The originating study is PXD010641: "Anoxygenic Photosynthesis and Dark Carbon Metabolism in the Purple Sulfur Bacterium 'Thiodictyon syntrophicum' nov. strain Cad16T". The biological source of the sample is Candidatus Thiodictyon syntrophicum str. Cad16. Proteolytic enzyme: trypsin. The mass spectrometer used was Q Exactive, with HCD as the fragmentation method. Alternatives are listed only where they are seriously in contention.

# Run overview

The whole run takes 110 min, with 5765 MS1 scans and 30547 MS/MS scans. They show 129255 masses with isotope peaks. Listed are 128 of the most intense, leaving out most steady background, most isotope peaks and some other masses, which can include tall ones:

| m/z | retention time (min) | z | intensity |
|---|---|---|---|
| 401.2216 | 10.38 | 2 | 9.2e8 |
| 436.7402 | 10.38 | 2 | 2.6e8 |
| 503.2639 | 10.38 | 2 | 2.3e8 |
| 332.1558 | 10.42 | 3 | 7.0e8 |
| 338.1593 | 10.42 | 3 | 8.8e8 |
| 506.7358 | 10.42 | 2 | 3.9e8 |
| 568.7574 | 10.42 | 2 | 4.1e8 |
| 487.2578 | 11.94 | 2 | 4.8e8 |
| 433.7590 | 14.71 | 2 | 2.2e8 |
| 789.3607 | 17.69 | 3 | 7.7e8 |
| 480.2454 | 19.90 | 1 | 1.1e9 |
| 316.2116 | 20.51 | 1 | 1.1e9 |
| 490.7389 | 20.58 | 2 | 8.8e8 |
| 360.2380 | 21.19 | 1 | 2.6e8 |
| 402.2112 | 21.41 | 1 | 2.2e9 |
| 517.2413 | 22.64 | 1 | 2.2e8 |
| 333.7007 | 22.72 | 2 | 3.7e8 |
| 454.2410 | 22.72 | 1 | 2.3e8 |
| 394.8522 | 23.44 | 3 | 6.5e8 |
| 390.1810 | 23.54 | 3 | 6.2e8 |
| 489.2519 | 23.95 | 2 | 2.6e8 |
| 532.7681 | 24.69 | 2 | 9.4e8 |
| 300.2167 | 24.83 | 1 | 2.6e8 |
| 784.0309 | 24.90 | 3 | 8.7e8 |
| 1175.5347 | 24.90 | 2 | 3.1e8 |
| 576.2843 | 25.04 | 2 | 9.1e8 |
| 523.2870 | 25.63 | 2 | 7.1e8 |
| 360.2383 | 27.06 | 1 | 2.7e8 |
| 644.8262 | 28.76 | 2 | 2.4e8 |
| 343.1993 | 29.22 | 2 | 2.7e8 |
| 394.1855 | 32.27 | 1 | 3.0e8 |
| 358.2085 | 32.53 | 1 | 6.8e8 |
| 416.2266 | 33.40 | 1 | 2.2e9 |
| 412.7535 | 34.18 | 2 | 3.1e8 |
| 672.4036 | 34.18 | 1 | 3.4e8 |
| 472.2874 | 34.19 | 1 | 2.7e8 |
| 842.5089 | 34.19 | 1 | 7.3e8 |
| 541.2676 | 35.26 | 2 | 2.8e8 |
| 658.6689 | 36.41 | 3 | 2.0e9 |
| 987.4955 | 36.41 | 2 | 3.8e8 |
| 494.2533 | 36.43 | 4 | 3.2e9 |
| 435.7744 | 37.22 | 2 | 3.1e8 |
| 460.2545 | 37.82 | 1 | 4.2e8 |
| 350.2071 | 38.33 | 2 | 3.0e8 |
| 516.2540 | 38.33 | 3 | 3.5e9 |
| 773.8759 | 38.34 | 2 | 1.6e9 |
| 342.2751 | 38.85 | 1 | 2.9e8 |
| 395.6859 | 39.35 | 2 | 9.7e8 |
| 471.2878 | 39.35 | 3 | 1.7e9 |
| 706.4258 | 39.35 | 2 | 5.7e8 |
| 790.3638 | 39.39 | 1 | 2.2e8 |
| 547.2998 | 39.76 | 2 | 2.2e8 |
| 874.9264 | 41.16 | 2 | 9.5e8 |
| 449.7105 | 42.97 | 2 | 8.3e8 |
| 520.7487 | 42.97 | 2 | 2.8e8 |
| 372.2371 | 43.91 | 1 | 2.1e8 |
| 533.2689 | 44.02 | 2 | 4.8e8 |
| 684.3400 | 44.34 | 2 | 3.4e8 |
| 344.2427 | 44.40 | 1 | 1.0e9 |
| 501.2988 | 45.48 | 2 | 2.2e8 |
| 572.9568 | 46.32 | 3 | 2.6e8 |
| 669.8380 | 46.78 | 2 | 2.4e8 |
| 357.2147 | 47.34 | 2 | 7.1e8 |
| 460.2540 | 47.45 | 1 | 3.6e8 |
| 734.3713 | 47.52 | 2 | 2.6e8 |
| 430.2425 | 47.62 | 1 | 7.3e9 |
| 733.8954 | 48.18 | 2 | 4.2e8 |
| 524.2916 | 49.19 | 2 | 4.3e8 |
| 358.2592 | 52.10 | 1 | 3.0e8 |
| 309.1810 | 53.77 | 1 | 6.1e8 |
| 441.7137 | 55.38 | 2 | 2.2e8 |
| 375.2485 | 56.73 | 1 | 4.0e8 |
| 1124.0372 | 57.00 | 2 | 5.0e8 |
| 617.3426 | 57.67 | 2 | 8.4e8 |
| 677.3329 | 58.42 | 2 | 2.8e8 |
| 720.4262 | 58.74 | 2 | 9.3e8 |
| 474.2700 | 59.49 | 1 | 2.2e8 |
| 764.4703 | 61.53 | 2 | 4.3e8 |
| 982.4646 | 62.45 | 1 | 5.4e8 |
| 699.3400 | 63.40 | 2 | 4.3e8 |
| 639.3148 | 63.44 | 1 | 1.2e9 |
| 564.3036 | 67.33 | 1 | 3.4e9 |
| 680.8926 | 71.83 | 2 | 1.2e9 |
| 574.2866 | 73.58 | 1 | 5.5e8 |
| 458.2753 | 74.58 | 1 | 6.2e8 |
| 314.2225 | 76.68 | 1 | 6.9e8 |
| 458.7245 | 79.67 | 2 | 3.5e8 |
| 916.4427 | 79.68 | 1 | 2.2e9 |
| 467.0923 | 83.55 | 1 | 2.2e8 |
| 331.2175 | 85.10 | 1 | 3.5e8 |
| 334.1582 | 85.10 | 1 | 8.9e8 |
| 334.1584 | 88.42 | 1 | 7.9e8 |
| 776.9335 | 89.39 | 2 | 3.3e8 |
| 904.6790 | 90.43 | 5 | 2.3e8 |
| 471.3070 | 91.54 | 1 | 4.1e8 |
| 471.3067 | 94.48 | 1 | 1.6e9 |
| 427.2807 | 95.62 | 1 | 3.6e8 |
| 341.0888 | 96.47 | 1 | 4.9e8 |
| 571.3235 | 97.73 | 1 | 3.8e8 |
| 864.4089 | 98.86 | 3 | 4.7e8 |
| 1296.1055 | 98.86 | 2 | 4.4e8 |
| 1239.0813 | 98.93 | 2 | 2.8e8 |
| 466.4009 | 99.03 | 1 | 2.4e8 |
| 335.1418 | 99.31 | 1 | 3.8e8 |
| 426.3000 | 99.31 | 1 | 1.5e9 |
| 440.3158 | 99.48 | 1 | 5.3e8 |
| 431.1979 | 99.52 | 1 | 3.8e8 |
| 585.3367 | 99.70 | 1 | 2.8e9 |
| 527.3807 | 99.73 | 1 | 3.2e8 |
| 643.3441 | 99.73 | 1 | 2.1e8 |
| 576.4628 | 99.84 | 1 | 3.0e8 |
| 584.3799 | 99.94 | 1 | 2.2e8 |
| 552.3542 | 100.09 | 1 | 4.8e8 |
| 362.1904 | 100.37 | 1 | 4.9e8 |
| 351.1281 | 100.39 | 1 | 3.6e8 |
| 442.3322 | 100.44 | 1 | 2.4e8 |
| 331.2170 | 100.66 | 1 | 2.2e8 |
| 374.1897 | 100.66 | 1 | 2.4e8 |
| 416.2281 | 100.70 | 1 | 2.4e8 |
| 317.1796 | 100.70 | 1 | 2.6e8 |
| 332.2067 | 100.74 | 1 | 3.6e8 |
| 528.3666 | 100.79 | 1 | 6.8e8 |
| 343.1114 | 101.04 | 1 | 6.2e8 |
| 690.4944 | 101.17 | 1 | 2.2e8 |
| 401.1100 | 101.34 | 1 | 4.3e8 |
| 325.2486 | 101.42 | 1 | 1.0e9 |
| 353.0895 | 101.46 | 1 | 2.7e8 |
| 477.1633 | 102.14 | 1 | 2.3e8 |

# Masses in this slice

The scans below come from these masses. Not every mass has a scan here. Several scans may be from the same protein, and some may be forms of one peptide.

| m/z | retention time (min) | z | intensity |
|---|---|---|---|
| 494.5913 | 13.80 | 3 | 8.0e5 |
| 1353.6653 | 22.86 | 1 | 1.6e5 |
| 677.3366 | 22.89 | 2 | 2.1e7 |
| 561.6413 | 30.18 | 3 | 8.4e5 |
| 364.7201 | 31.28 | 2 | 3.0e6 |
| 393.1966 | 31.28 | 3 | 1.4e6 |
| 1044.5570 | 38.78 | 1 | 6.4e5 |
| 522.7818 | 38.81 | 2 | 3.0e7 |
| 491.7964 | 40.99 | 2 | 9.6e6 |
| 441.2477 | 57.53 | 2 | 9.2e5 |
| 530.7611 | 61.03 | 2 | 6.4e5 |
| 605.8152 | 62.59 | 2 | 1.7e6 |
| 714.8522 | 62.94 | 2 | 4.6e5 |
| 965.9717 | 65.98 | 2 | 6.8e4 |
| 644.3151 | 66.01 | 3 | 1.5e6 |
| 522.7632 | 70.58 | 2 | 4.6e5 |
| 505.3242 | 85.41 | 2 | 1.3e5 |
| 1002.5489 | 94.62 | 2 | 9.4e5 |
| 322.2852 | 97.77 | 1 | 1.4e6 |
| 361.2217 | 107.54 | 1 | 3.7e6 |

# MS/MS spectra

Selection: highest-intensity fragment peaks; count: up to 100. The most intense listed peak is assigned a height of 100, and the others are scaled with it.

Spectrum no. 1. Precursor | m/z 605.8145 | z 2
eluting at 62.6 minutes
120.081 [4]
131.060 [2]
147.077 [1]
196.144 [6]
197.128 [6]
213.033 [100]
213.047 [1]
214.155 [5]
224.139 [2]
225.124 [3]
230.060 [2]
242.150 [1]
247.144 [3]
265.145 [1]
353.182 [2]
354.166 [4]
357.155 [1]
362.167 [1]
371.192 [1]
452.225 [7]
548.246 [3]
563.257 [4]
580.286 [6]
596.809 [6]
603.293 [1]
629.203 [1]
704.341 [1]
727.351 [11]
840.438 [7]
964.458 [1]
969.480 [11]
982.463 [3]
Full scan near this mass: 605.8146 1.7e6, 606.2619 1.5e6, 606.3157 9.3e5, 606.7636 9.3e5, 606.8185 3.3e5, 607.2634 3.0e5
Peak annotations:
y4	452.225
y5	580.286
y6	727.351
y7	840.438
y8	969.480
b2	242.150
b3	371.192
y5-NH3	563.257
b2-H2O	224.139
b2-NH3	225.124
b3-H2O	353.182
b3-NH3	354.166
a2	214.155
precursor-H2O 2+	596.809
imm. F	120.081
First choice: QLELFQGYGR, 0.99
Source protein: phosphoribulokinase (THSYN_02700, A0A2K8U3I8, Candidatus Thiodictyon)

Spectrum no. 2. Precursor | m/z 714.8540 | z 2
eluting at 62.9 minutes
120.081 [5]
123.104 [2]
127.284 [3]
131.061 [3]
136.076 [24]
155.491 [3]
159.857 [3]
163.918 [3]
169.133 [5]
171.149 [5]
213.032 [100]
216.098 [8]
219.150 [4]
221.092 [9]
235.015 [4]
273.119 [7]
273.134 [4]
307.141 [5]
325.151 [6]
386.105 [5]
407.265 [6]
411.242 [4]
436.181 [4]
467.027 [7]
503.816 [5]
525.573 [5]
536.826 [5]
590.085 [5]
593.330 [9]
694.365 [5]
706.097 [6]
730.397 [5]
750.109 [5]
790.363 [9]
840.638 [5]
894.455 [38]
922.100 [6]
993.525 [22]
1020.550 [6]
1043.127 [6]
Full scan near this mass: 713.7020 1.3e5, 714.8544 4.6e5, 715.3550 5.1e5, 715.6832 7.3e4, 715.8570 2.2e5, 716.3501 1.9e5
Peak annotations:
y3	407.265
y5	593.330
y8	894.455
y9	993.525
b2	221.092
b4	436.181
internal GSQ	273.119
imm. F	120.081
imm. Y	136.076
First choice: YGSQVSVDADFLK, 0.90
Source protein: Haloacid dehalogenase (THSYN_12330, A0A2K8U7V6, Candidatus Thiodictyon)

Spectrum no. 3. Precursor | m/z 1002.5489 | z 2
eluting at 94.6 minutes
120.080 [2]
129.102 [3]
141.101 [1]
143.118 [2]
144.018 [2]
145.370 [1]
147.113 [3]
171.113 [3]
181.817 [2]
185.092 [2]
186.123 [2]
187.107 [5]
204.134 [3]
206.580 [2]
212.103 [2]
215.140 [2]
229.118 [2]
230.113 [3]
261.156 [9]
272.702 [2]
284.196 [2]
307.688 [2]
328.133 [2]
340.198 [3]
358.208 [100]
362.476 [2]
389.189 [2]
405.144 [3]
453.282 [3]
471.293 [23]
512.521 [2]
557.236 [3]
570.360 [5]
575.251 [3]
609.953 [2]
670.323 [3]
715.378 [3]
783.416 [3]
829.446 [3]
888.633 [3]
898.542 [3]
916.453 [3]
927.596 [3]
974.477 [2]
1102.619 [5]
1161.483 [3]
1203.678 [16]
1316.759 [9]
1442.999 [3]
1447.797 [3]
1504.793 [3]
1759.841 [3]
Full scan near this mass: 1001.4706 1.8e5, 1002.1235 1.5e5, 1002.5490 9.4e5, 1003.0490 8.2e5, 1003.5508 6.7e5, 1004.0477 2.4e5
Peak annotations:
y1	147.113
y2	204.134
y3	261.156
y4	358.208
y5	471.293
y6	570.360
y9	898.542
y11	1102.619
y12	1203.678
y13	1316.759
y14	1447.797
b2	171.113
b3	284.196
y1-H2O	129.102
y2-H2O	186.123
y2-NH3	187.107
y4-H2O	340.198
b7-H2O	670.323
a2	143.118
internal PGG	212.103
internal IT	215.140
internal ID	229.118
internal DGTM	405.144
imm. F	120.080
First choice: GLIDGTMITGFNTLVIPGGK, 0.99
Source protein: phosphoribulokinase (THSYN_02700, A0A2K8U3I8, Candidatus Thiodictyon)

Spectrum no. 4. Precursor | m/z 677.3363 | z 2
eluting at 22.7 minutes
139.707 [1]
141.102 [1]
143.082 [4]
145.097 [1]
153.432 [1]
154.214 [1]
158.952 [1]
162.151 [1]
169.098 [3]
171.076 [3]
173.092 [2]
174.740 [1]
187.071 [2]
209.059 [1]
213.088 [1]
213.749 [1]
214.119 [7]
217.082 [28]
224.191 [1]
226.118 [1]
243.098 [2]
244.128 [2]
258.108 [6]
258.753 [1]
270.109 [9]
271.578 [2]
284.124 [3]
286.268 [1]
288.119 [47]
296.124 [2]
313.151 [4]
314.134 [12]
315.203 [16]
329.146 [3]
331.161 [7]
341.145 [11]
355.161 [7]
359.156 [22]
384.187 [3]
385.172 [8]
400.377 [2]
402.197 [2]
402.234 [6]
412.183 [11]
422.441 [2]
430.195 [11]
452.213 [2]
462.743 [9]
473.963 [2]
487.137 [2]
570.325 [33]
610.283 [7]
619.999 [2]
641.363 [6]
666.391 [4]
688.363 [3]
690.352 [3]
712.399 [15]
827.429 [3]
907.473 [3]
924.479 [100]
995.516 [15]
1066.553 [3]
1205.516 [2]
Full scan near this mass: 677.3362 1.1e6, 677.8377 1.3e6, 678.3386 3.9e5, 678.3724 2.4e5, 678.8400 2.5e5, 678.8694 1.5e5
Peak annotations:
y3	315.203
y4	402.234
y6	570.325
y7	641.363
y8	712.399
y9	827.429
y10	924.479
y10 2+	462.743
y11	995.516
y12	1066.553
b2	217.082
b3	288.119
b4	359.156
b5	430.195
b3-H2O	270.109
b4-H2O	341.145
b5-H2O	412.183
a4	331.161
a5	402.197
internal AP-CO	141.102
internal AA	143.082
internal AP	169.098
internal DA	187.071
internal PD	213.088
internal AAA	214.119
internal DAA	258.108
internal APD	284.124
internal DAAA	329.146
internal AAPD	355.161
internal PDAAP	452.213
First choice: TDAAAPDAAPASPAK, 0.99
Source protein: peptidylprolyl isomerase (THSYN_19480, A0A2K8UCW5, Candidatus Thiodictyon)

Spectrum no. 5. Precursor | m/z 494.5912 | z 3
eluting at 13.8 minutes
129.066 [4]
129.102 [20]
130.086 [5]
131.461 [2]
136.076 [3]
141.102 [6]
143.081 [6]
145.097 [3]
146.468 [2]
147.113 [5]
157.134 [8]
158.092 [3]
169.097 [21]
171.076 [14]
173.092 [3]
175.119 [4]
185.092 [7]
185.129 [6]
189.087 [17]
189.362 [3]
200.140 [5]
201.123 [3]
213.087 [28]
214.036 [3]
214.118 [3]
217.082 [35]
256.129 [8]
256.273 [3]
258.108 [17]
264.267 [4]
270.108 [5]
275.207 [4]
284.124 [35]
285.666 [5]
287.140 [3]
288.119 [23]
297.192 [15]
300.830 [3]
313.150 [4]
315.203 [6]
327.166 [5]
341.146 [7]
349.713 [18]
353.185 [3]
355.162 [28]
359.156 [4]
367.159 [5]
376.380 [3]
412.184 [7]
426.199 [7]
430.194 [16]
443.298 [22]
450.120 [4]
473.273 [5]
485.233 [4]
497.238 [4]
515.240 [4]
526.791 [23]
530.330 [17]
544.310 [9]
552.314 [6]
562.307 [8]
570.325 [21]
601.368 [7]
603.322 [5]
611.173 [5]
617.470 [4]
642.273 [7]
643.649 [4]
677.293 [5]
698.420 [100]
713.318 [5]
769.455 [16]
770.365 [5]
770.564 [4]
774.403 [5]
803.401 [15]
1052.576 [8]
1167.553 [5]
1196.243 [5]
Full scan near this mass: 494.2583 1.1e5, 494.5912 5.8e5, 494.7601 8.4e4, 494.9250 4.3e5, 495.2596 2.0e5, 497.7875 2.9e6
Against scan 4, the neutral mass is about 128.09 Da heavier. The peaks in common include that scan's b2, b3, b4 and b5. Moved by the same mass: that scan's y3 to 443.298 (y4 here), y4 to 530.330 (y5 here), y6 to 698.420 (y7 here), y7 to 769.455 (y8 here), y10 to 1052.576 (y11 here).
Peak annotations:
y1	147.113
y2	275.207
y4	443.298
y5	530.330
y6	601.368
y7	698.420
y7 2+	349.713
y8	769.455
y11	1052.576
y11 2+	526.791
y12 2+	562.307
b2	217.082
b3	288.119
b4	359.156
b5	430.194
b7	642.273
y1-H2O	129.102
y1-NH3	130.086
b3-H2O	270.108
b4-H2O	341.146
b5-H2O	412.184
a2	189.087
internal AP-CO	141.102
internal AA	143.081
internal AP	169.097
internal SP	185.092
internal AK	200.140
internal PD	213.087
internal AAA	214.118
internal PAS	256.129
internal DAA	258.108
internal APD	284.124
internal PAK	297.192
internal APAS	327.166
internal AAPD	355.162
internal PASPAK	552.314
First choice: TDAAAPDAAPASPAKK, 0.99
Source protein: peptidylprolyl isomerase (THSYN_19480, A0A2K8UCW5, Candidatus Thiodictyon)

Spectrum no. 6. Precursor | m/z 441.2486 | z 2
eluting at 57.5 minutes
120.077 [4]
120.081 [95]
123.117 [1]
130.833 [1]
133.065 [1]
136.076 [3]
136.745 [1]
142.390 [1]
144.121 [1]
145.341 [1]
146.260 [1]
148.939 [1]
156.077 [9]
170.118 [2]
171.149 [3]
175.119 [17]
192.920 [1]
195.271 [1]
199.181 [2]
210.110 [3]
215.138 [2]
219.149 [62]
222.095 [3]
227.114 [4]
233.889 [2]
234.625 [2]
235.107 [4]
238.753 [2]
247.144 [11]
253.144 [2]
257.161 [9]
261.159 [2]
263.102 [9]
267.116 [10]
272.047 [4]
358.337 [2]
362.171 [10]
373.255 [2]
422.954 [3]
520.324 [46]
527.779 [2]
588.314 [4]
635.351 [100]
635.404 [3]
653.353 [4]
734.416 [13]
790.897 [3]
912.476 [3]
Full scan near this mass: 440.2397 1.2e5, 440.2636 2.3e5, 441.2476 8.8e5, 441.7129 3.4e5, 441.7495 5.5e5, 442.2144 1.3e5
Peak annotations:
y1	175.119
y3	373.255
y4	520.324
y5	635.351
y6	734.416
b2	247.144
b3	362.171
y2-NH3	257.161
a2	219.149
internal DF-CO	235.107
internal DF	263.102
imm. F	120.081
First choice: FVDFVVR, 0.99
Source protein: MFS transporter (THSYN_31080, A0A2K8UJM4, Candidatus Thiodictyon)

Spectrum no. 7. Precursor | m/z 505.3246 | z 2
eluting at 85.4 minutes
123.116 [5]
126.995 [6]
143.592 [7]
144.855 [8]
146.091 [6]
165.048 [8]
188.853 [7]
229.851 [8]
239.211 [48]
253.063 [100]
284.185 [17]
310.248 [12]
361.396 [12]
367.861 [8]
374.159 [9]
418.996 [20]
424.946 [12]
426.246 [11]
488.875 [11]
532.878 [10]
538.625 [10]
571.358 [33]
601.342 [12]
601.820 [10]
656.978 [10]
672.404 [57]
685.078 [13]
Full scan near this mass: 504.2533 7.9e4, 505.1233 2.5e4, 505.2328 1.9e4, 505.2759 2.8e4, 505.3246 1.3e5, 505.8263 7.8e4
Peak annotations: nothing assigned
First choice: not identified

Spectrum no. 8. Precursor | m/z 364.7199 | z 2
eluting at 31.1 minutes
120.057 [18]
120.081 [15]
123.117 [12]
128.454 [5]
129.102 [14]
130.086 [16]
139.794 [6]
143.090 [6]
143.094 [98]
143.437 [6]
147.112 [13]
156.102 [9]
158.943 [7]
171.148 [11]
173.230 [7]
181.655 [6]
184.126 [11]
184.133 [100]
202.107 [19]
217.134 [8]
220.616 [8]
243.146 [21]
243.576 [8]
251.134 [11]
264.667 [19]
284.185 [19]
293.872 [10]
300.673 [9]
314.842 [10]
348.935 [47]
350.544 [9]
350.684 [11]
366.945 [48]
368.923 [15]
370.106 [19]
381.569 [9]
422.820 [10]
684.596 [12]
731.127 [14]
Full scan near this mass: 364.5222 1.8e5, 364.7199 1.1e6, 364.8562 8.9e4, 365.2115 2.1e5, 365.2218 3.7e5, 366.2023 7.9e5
Peak annotations: nothing assigned
First choice: no peptide assigned

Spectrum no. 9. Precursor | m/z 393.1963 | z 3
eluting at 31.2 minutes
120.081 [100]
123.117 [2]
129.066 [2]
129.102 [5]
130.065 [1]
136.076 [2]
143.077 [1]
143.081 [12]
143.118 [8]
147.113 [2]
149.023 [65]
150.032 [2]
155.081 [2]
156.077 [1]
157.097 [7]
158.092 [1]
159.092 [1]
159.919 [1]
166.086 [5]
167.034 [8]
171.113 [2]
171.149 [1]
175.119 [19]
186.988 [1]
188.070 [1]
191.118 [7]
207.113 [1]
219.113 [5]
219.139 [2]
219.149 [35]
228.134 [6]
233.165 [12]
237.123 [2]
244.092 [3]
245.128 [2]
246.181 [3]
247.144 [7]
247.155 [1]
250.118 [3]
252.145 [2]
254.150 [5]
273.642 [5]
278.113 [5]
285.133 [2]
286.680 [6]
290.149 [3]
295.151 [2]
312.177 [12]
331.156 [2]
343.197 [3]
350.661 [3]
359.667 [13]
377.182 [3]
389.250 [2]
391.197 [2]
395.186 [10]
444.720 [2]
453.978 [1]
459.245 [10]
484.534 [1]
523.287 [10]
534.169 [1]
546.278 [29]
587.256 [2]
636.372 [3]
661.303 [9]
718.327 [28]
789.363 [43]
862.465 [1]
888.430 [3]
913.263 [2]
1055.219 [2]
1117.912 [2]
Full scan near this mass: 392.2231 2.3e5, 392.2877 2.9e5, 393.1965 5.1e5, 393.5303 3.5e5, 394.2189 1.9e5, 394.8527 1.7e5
Peak annotations:
y1	175.119
y2	312.177
y3	459.245
y4	546.278
y4 2+	273.642
y5	661.303
y5 2+	331.156
y6	718.327
y6 2+	359.667
y7	789.363
y7 2+	395.186
y8	888.430
y8 2+	444.720
b2	143.081
b3	290.149
y1-NH3	158.092
y2-NH3	295.151
y6-H2O 2+	350.661
internal AG	129.066
internal VA-CO	143.118
internal VA	171.113
internal AF-CO	191.118
internal AF	219.113
internal FV-CO	219.149
internal VAG	228.134
internal AGD	244.092
internal FV	247.144
internal FH	285.133
imm. F	120.081
First choice: AAFVAGDSFHR, 0.99
Source protein: phosphoribulokinase (THSYN_02700, A0A2K8U3I8, Candidatus Thiodictyon)

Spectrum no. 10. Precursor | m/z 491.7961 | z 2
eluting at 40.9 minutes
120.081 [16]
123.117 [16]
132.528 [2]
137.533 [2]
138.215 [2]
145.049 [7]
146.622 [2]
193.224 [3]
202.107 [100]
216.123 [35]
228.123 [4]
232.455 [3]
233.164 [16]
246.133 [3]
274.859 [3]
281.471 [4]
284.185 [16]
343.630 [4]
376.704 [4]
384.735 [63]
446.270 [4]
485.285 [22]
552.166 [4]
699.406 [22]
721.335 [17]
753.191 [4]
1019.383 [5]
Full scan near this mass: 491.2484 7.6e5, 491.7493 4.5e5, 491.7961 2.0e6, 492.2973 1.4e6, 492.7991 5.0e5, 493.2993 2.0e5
Peak annotations: nothing assigned
First choice: unassigned

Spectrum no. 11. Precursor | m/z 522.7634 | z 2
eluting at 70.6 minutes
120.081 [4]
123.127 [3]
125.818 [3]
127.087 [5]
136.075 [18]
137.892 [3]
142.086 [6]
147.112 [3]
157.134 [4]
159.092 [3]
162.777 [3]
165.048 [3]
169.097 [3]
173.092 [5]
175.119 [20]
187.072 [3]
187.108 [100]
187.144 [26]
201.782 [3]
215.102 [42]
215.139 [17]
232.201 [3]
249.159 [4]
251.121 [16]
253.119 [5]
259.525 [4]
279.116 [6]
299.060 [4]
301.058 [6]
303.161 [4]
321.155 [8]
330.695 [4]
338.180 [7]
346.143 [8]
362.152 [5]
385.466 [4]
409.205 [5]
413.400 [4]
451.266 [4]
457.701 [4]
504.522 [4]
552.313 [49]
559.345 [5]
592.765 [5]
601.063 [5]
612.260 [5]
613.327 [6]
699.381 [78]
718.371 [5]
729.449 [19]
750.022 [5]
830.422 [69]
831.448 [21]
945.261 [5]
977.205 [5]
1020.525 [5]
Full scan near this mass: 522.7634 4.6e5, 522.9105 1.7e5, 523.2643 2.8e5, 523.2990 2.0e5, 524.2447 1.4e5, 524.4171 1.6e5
Peak annotations:
y1	175.119
y2	338.180
y3	451.266
y4	552.313
y5	699.381
y6	830.422
b2	215.102
b3	346.143
y2-NH3	321.155
a2	187.108
internal TI-CO	187.144
internal TI	215.139
internal MF-CO	251.121
internal MF	279.116
imm. F	120.081
imm. Y	136.075
First choice: DVMFTIYR, 0.99
Source protein: phosphoribulokinase (THSYN_02700, A0A2K8U3I8, Candidatus Thiodictyon)

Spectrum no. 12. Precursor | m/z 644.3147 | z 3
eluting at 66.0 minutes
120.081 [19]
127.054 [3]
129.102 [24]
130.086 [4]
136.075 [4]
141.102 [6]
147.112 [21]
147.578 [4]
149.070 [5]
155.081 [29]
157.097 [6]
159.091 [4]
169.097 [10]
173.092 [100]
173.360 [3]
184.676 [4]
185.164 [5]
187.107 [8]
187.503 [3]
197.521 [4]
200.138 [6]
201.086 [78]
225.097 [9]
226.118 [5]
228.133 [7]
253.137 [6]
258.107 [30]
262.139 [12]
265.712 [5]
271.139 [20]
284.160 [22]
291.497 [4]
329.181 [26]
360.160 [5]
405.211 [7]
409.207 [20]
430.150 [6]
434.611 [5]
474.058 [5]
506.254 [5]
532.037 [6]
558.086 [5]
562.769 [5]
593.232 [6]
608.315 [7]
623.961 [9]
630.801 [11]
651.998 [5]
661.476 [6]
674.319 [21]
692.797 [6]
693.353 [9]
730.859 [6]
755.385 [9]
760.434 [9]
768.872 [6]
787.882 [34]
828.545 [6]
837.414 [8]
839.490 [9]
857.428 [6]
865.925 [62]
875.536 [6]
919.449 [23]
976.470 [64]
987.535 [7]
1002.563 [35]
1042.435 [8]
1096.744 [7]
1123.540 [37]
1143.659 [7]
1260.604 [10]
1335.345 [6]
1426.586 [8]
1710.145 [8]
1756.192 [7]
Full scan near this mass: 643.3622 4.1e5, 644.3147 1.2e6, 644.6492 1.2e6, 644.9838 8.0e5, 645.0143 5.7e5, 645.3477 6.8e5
Peak annotations:
y1	147.112
y2	262.139
y3	409.207
y6	693.353
y8	919.449
y9	976.470
y10	1123.540
y11	1260.604
y11 2+	630.801
y12 2+	674.319
y13 2+	730.859
y14 2+	787.882
y15 2+	837.414
y16 2+	865.925
b2	201.086
b3	258.107
y1-H2O	129.102
y1-NH3	130.086
y4-NH3 2+	253.137
a2	173.092
internal GP	155.081
internal GV	157.097
internal NL-CO	200.138
internal SH	225.097
internal NL	228.133
internal GVN	271.139
imm. F	120.081
First choice: AEGVNLSHFGPEGNLFDK, 0.99
Source protein: phosphoribulokinase (THSYN_02700, A0A2K8U3I8, Candidatus Thiodictyon)

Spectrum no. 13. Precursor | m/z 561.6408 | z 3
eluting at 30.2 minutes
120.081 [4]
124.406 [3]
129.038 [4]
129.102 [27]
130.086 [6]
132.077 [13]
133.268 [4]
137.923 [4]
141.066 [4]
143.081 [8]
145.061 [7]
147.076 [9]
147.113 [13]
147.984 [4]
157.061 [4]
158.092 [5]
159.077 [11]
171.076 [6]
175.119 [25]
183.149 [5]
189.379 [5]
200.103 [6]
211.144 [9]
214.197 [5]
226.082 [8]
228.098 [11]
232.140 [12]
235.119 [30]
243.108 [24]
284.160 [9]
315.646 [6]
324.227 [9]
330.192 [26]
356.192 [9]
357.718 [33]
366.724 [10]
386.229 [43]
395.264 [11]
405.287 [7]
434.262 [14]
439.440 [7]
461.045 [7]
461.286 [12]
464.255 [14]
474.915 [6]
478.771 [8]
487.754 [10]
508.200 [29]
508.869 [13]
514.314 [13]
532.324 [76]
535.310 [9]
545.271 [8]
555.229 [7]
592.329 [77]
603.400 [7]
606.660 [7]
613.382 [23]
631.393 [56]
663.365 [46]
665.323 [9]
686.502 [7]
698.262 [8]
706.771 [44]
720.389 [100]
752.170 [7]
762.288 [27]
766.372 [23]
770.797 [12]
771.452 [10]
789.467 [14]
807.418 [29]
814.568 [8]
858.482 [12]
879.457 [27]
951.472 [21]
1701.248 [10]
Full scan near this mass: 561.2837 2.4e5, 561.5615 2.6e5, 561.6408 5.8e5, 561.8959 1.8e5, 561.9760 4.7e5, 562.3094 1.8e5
Peak annotations:
y1	147.113
y4	434.262
y5	535.310
y6	592.329
y7	663.365
y8	720.389
y9	807.418
y11	951.472
b2	235.119
b4	461.286
b5	532.324
b6	631.393
b7 2+	366.724
b8	789.467
y1-H2O	129.102
y1-NH3	130.086
b3-H2O	330.192
b5-H2O	514.314
b6-H2O	613.382
b7-H2O 2+	357.718
b8-H2O	771.452
b8-H2O 2+	386.229
b9-H2O	858.482
a6	603.400
internal TG-H2O	141.066
internal GS	145.061
internal TG	159.077
internal PI-CO	183.149
internal PI	211.144
internal PII	324.227
internal PIIA	395.264
First choice: HPIIAVTGSSGAGTSTVK, 0.99
Source protein: phosphoribulokinase (THSYN_02700, A0A2K8U3I8, Candidatus Thiodictyon)

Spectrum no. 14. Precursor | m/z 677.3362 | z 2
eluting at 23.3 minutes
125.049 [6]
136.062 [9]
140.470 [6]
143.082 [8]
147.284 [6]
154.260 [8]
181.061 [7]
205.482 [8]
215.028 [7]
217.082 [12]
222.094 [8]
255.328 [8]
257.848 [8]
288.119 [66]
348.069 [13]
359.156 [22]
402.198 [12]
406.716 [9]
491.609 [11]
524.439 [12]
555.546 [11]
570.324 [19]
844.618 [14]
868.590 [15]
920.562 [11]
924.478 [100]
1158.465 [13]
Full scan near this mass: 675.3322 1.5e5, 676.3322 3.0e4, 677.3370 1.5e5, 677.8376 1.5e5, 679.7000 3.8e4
Same precursor as scan 4. Recurring here: scan 4's b2, b3, b4, y6 and y10.
Peak annotations:
y6	570.324
y10	924.478
b2	217.082
b3	288.119
b4	359.156
internal AA	143.082
First choice: TDAAAPDAAPASPAK, 0.90
Source protein: peptidylprolyl isomerase (THSYN_19480, A0A2K8UCW5, Candidatus Thiodictyon)

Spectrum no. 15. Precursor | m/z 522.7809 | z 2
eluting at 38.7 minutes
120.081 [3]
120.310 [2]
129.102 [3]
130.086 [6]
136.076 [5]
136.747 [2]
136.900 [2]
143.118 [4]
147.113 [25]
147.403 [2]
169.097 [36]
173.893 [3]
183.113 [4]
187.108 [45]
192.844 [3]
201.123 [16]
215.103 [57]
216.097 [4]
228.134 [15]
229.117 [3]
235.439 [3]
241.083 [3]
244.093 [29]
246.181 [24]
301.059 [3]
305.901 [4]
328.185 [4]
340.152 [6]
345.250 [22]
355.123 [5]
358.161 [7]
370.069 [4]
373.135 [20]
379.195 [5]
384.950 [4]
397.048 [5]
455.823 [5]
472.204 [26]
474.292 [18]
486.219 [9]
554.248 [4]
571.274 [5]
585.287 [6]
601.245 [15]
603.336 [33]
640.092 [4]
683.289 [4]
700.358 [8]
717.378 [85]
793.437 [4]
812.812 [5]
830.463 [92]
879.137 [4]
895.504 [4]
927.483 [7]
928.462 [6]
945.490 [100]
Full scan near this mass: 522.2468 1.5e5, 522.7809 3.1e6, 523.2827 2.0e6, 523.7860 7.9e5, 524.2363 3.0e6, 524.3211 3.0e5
Peak annotations:
y1	147.113
y2	246.181
y3	345.250
y4	474.292
y5	603.336
y6	717.378
y7	830.463
y8	945.490
b2	215.103
b3	328.185
b5	571.274
y1-H2O	129.102
y1-NH3	130.086
y6-NH3	700.358
y8-H2O	927.483
y8-NH3	928.462
b5-NH3	554.248
b6-NH3	683.289
a2	187.108
internal DL-CO	201.123
internal NE-CO	216.097
internal LN	228.134
internal DL	229.117
internal NE	244.093
internal EEV-H2O	340.152
internal NEE-H2O	355.123
internal EEV	358.161
internal NEE	373.135
internal DLNE	472.204
internal LNEE	486.219
First choice: VDLNEEVVK, 0.99
Source protein: peptidylprolyl isomerase (THSYN_19480, A0A2K8UCW5, Candidatus Thiodictyon)

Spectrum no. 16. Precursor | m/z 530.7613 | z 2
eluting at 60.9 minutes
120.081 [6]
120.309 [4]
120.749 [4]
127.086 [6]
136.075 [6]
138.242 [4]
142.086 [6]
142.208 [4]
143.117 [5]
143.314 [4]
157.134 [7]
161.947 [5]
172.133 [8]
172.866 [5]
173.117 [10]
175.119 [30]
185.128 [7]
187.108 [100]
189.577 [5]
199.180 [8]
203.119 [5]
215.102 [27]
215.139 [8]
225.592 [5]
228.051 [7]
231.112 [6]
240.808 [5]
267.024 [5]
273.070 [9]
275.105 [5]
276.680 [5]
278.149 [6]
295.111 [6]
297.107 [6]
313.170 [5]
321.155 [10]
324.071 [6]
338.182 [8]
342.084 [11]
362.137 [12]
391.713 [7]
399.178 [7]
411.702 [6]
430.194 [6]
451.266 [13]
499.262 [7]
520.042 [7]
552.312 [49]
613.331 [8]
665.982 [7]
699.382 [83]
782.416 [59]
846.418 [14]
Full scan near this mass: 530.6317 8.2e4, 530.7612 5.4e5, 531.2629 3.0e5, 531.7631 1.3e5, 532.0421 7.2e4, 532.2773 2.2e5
Relative to scan 11, the neutral mass is about 16.00 Da heavier. The peaks in common include scan 11's b2, y1, y2, y3, y4 and y5. Shifted by that mass: that scan's b3 to 362.137, y6 to 846.418.
Peak annotations:
y1	175.119
y2	338.182
y3	451.266
y4	552.312
y5	699.382
y6	846.418
b2	215.102
b3	362.137
y2-NH3	321.155
y6-CH4SO	782.416
a2	187.108
internal TI	215.139
internal M(+15.99)F	295.111
imm. F	120.081
imm. Y	136.075
First choice: DVM(+15.99)FTIYR, 0.99
Source protein: phosphoribulokinase (THSYN_02700, A0A2K8U3I8, Candidatus Thiodictyon)

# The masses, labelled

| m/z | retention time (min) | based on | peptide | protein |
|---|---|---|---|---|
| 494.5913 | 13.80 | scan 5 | TDAAAPDAAPASPAKK | peptidylprolyl isomerase (A0A2K8UCW5) |
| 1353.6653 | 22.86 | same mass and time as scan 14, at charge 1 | TDAAAPDAAPASPAK | peptidylprolyl isomerase (A0A2K8UCW5) |
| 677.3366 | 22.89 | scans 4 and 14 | TDAAAPDAAPASPAK | peptidylprolyl isomerase (A0A2K8UCW5) |
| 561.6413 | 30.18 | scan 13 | HPIIAVTGSSGAGTSTVK | phosphoribulokinase (A0A2K8U3I8) |
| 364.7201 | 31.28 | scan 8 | unassigned | - |
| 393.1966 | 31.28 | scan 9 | AAFVAGDSFHR | phosphoribulokinase (A0A2K8U3I8) |
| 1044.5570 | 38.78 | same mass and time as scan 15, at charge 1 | VDLNEEVVK | peptidylprolyl isomerase (A0A2K8UCW5) |
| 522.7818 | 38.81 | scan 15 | VDLNEEVVK | peptidylprolyl isomerase (A0A2K8UCW5) |
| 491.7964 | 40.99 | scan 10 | unassigned | - |
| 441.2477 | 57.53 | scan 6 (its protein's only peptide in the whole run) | FVDFVVR | MFS transporter (A0A2K8UJM4) (rests on one peptide) |
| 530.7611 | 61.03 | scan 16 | DVM(+15.99)FTIYR | phosphoribulokinase (A0A2K8U3I8) |
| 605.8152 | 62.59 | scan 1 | QLELFQGYGR | phosphoribulokinase (A0A2K8U3I8) |
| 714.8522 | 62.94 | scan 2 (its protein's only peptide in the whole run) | YGSQVSVDADFLK | Haloacid dehalogenase (A0A2K8U7V6) (rests on one peptide) |
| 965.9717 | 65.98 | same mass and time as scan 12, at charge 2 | AEGVNLSHFGPEGNLFDK | phosphoribulokinase (A0A2K8U3I8) |
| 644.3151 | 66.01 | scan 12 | AEGVNLSHFGPEGNLFDK | phosphoribulokinase (A0A2K8U3I8) |
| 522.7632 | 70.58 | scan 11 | DVMFTIYR | phosphoribulokinase (A0A2K8U3I8) |
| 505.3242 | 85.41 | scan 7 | unassigned | - |
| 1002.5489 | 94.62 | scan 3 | GLIDGTMITGFNTLVIPGGK | phosphoribulokinase (A0A2K8U3I8) |
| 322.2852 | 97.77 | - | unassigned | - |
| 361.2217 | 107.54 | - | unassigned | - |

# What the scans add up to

- Scans 1, 3, 9, 11, 12, 13 and 16: 6 peptides of phosphoribulokinase (THSYN_02700, A0A2K8U3I8, Candidatus Thiodictyon). These scans cover residues 5-22, 36-46, 61-88, 178-185 and 249-268 of its 296 residues.
- Scans 4, 5, 14 and 15: 3 peptides of peptidylprolyl isomerase (THSYN_19480, A0A2K8UCW5, Candidatus Thiodictyon). These scans cover residues 283-291 and 296-311 of its 315 residues.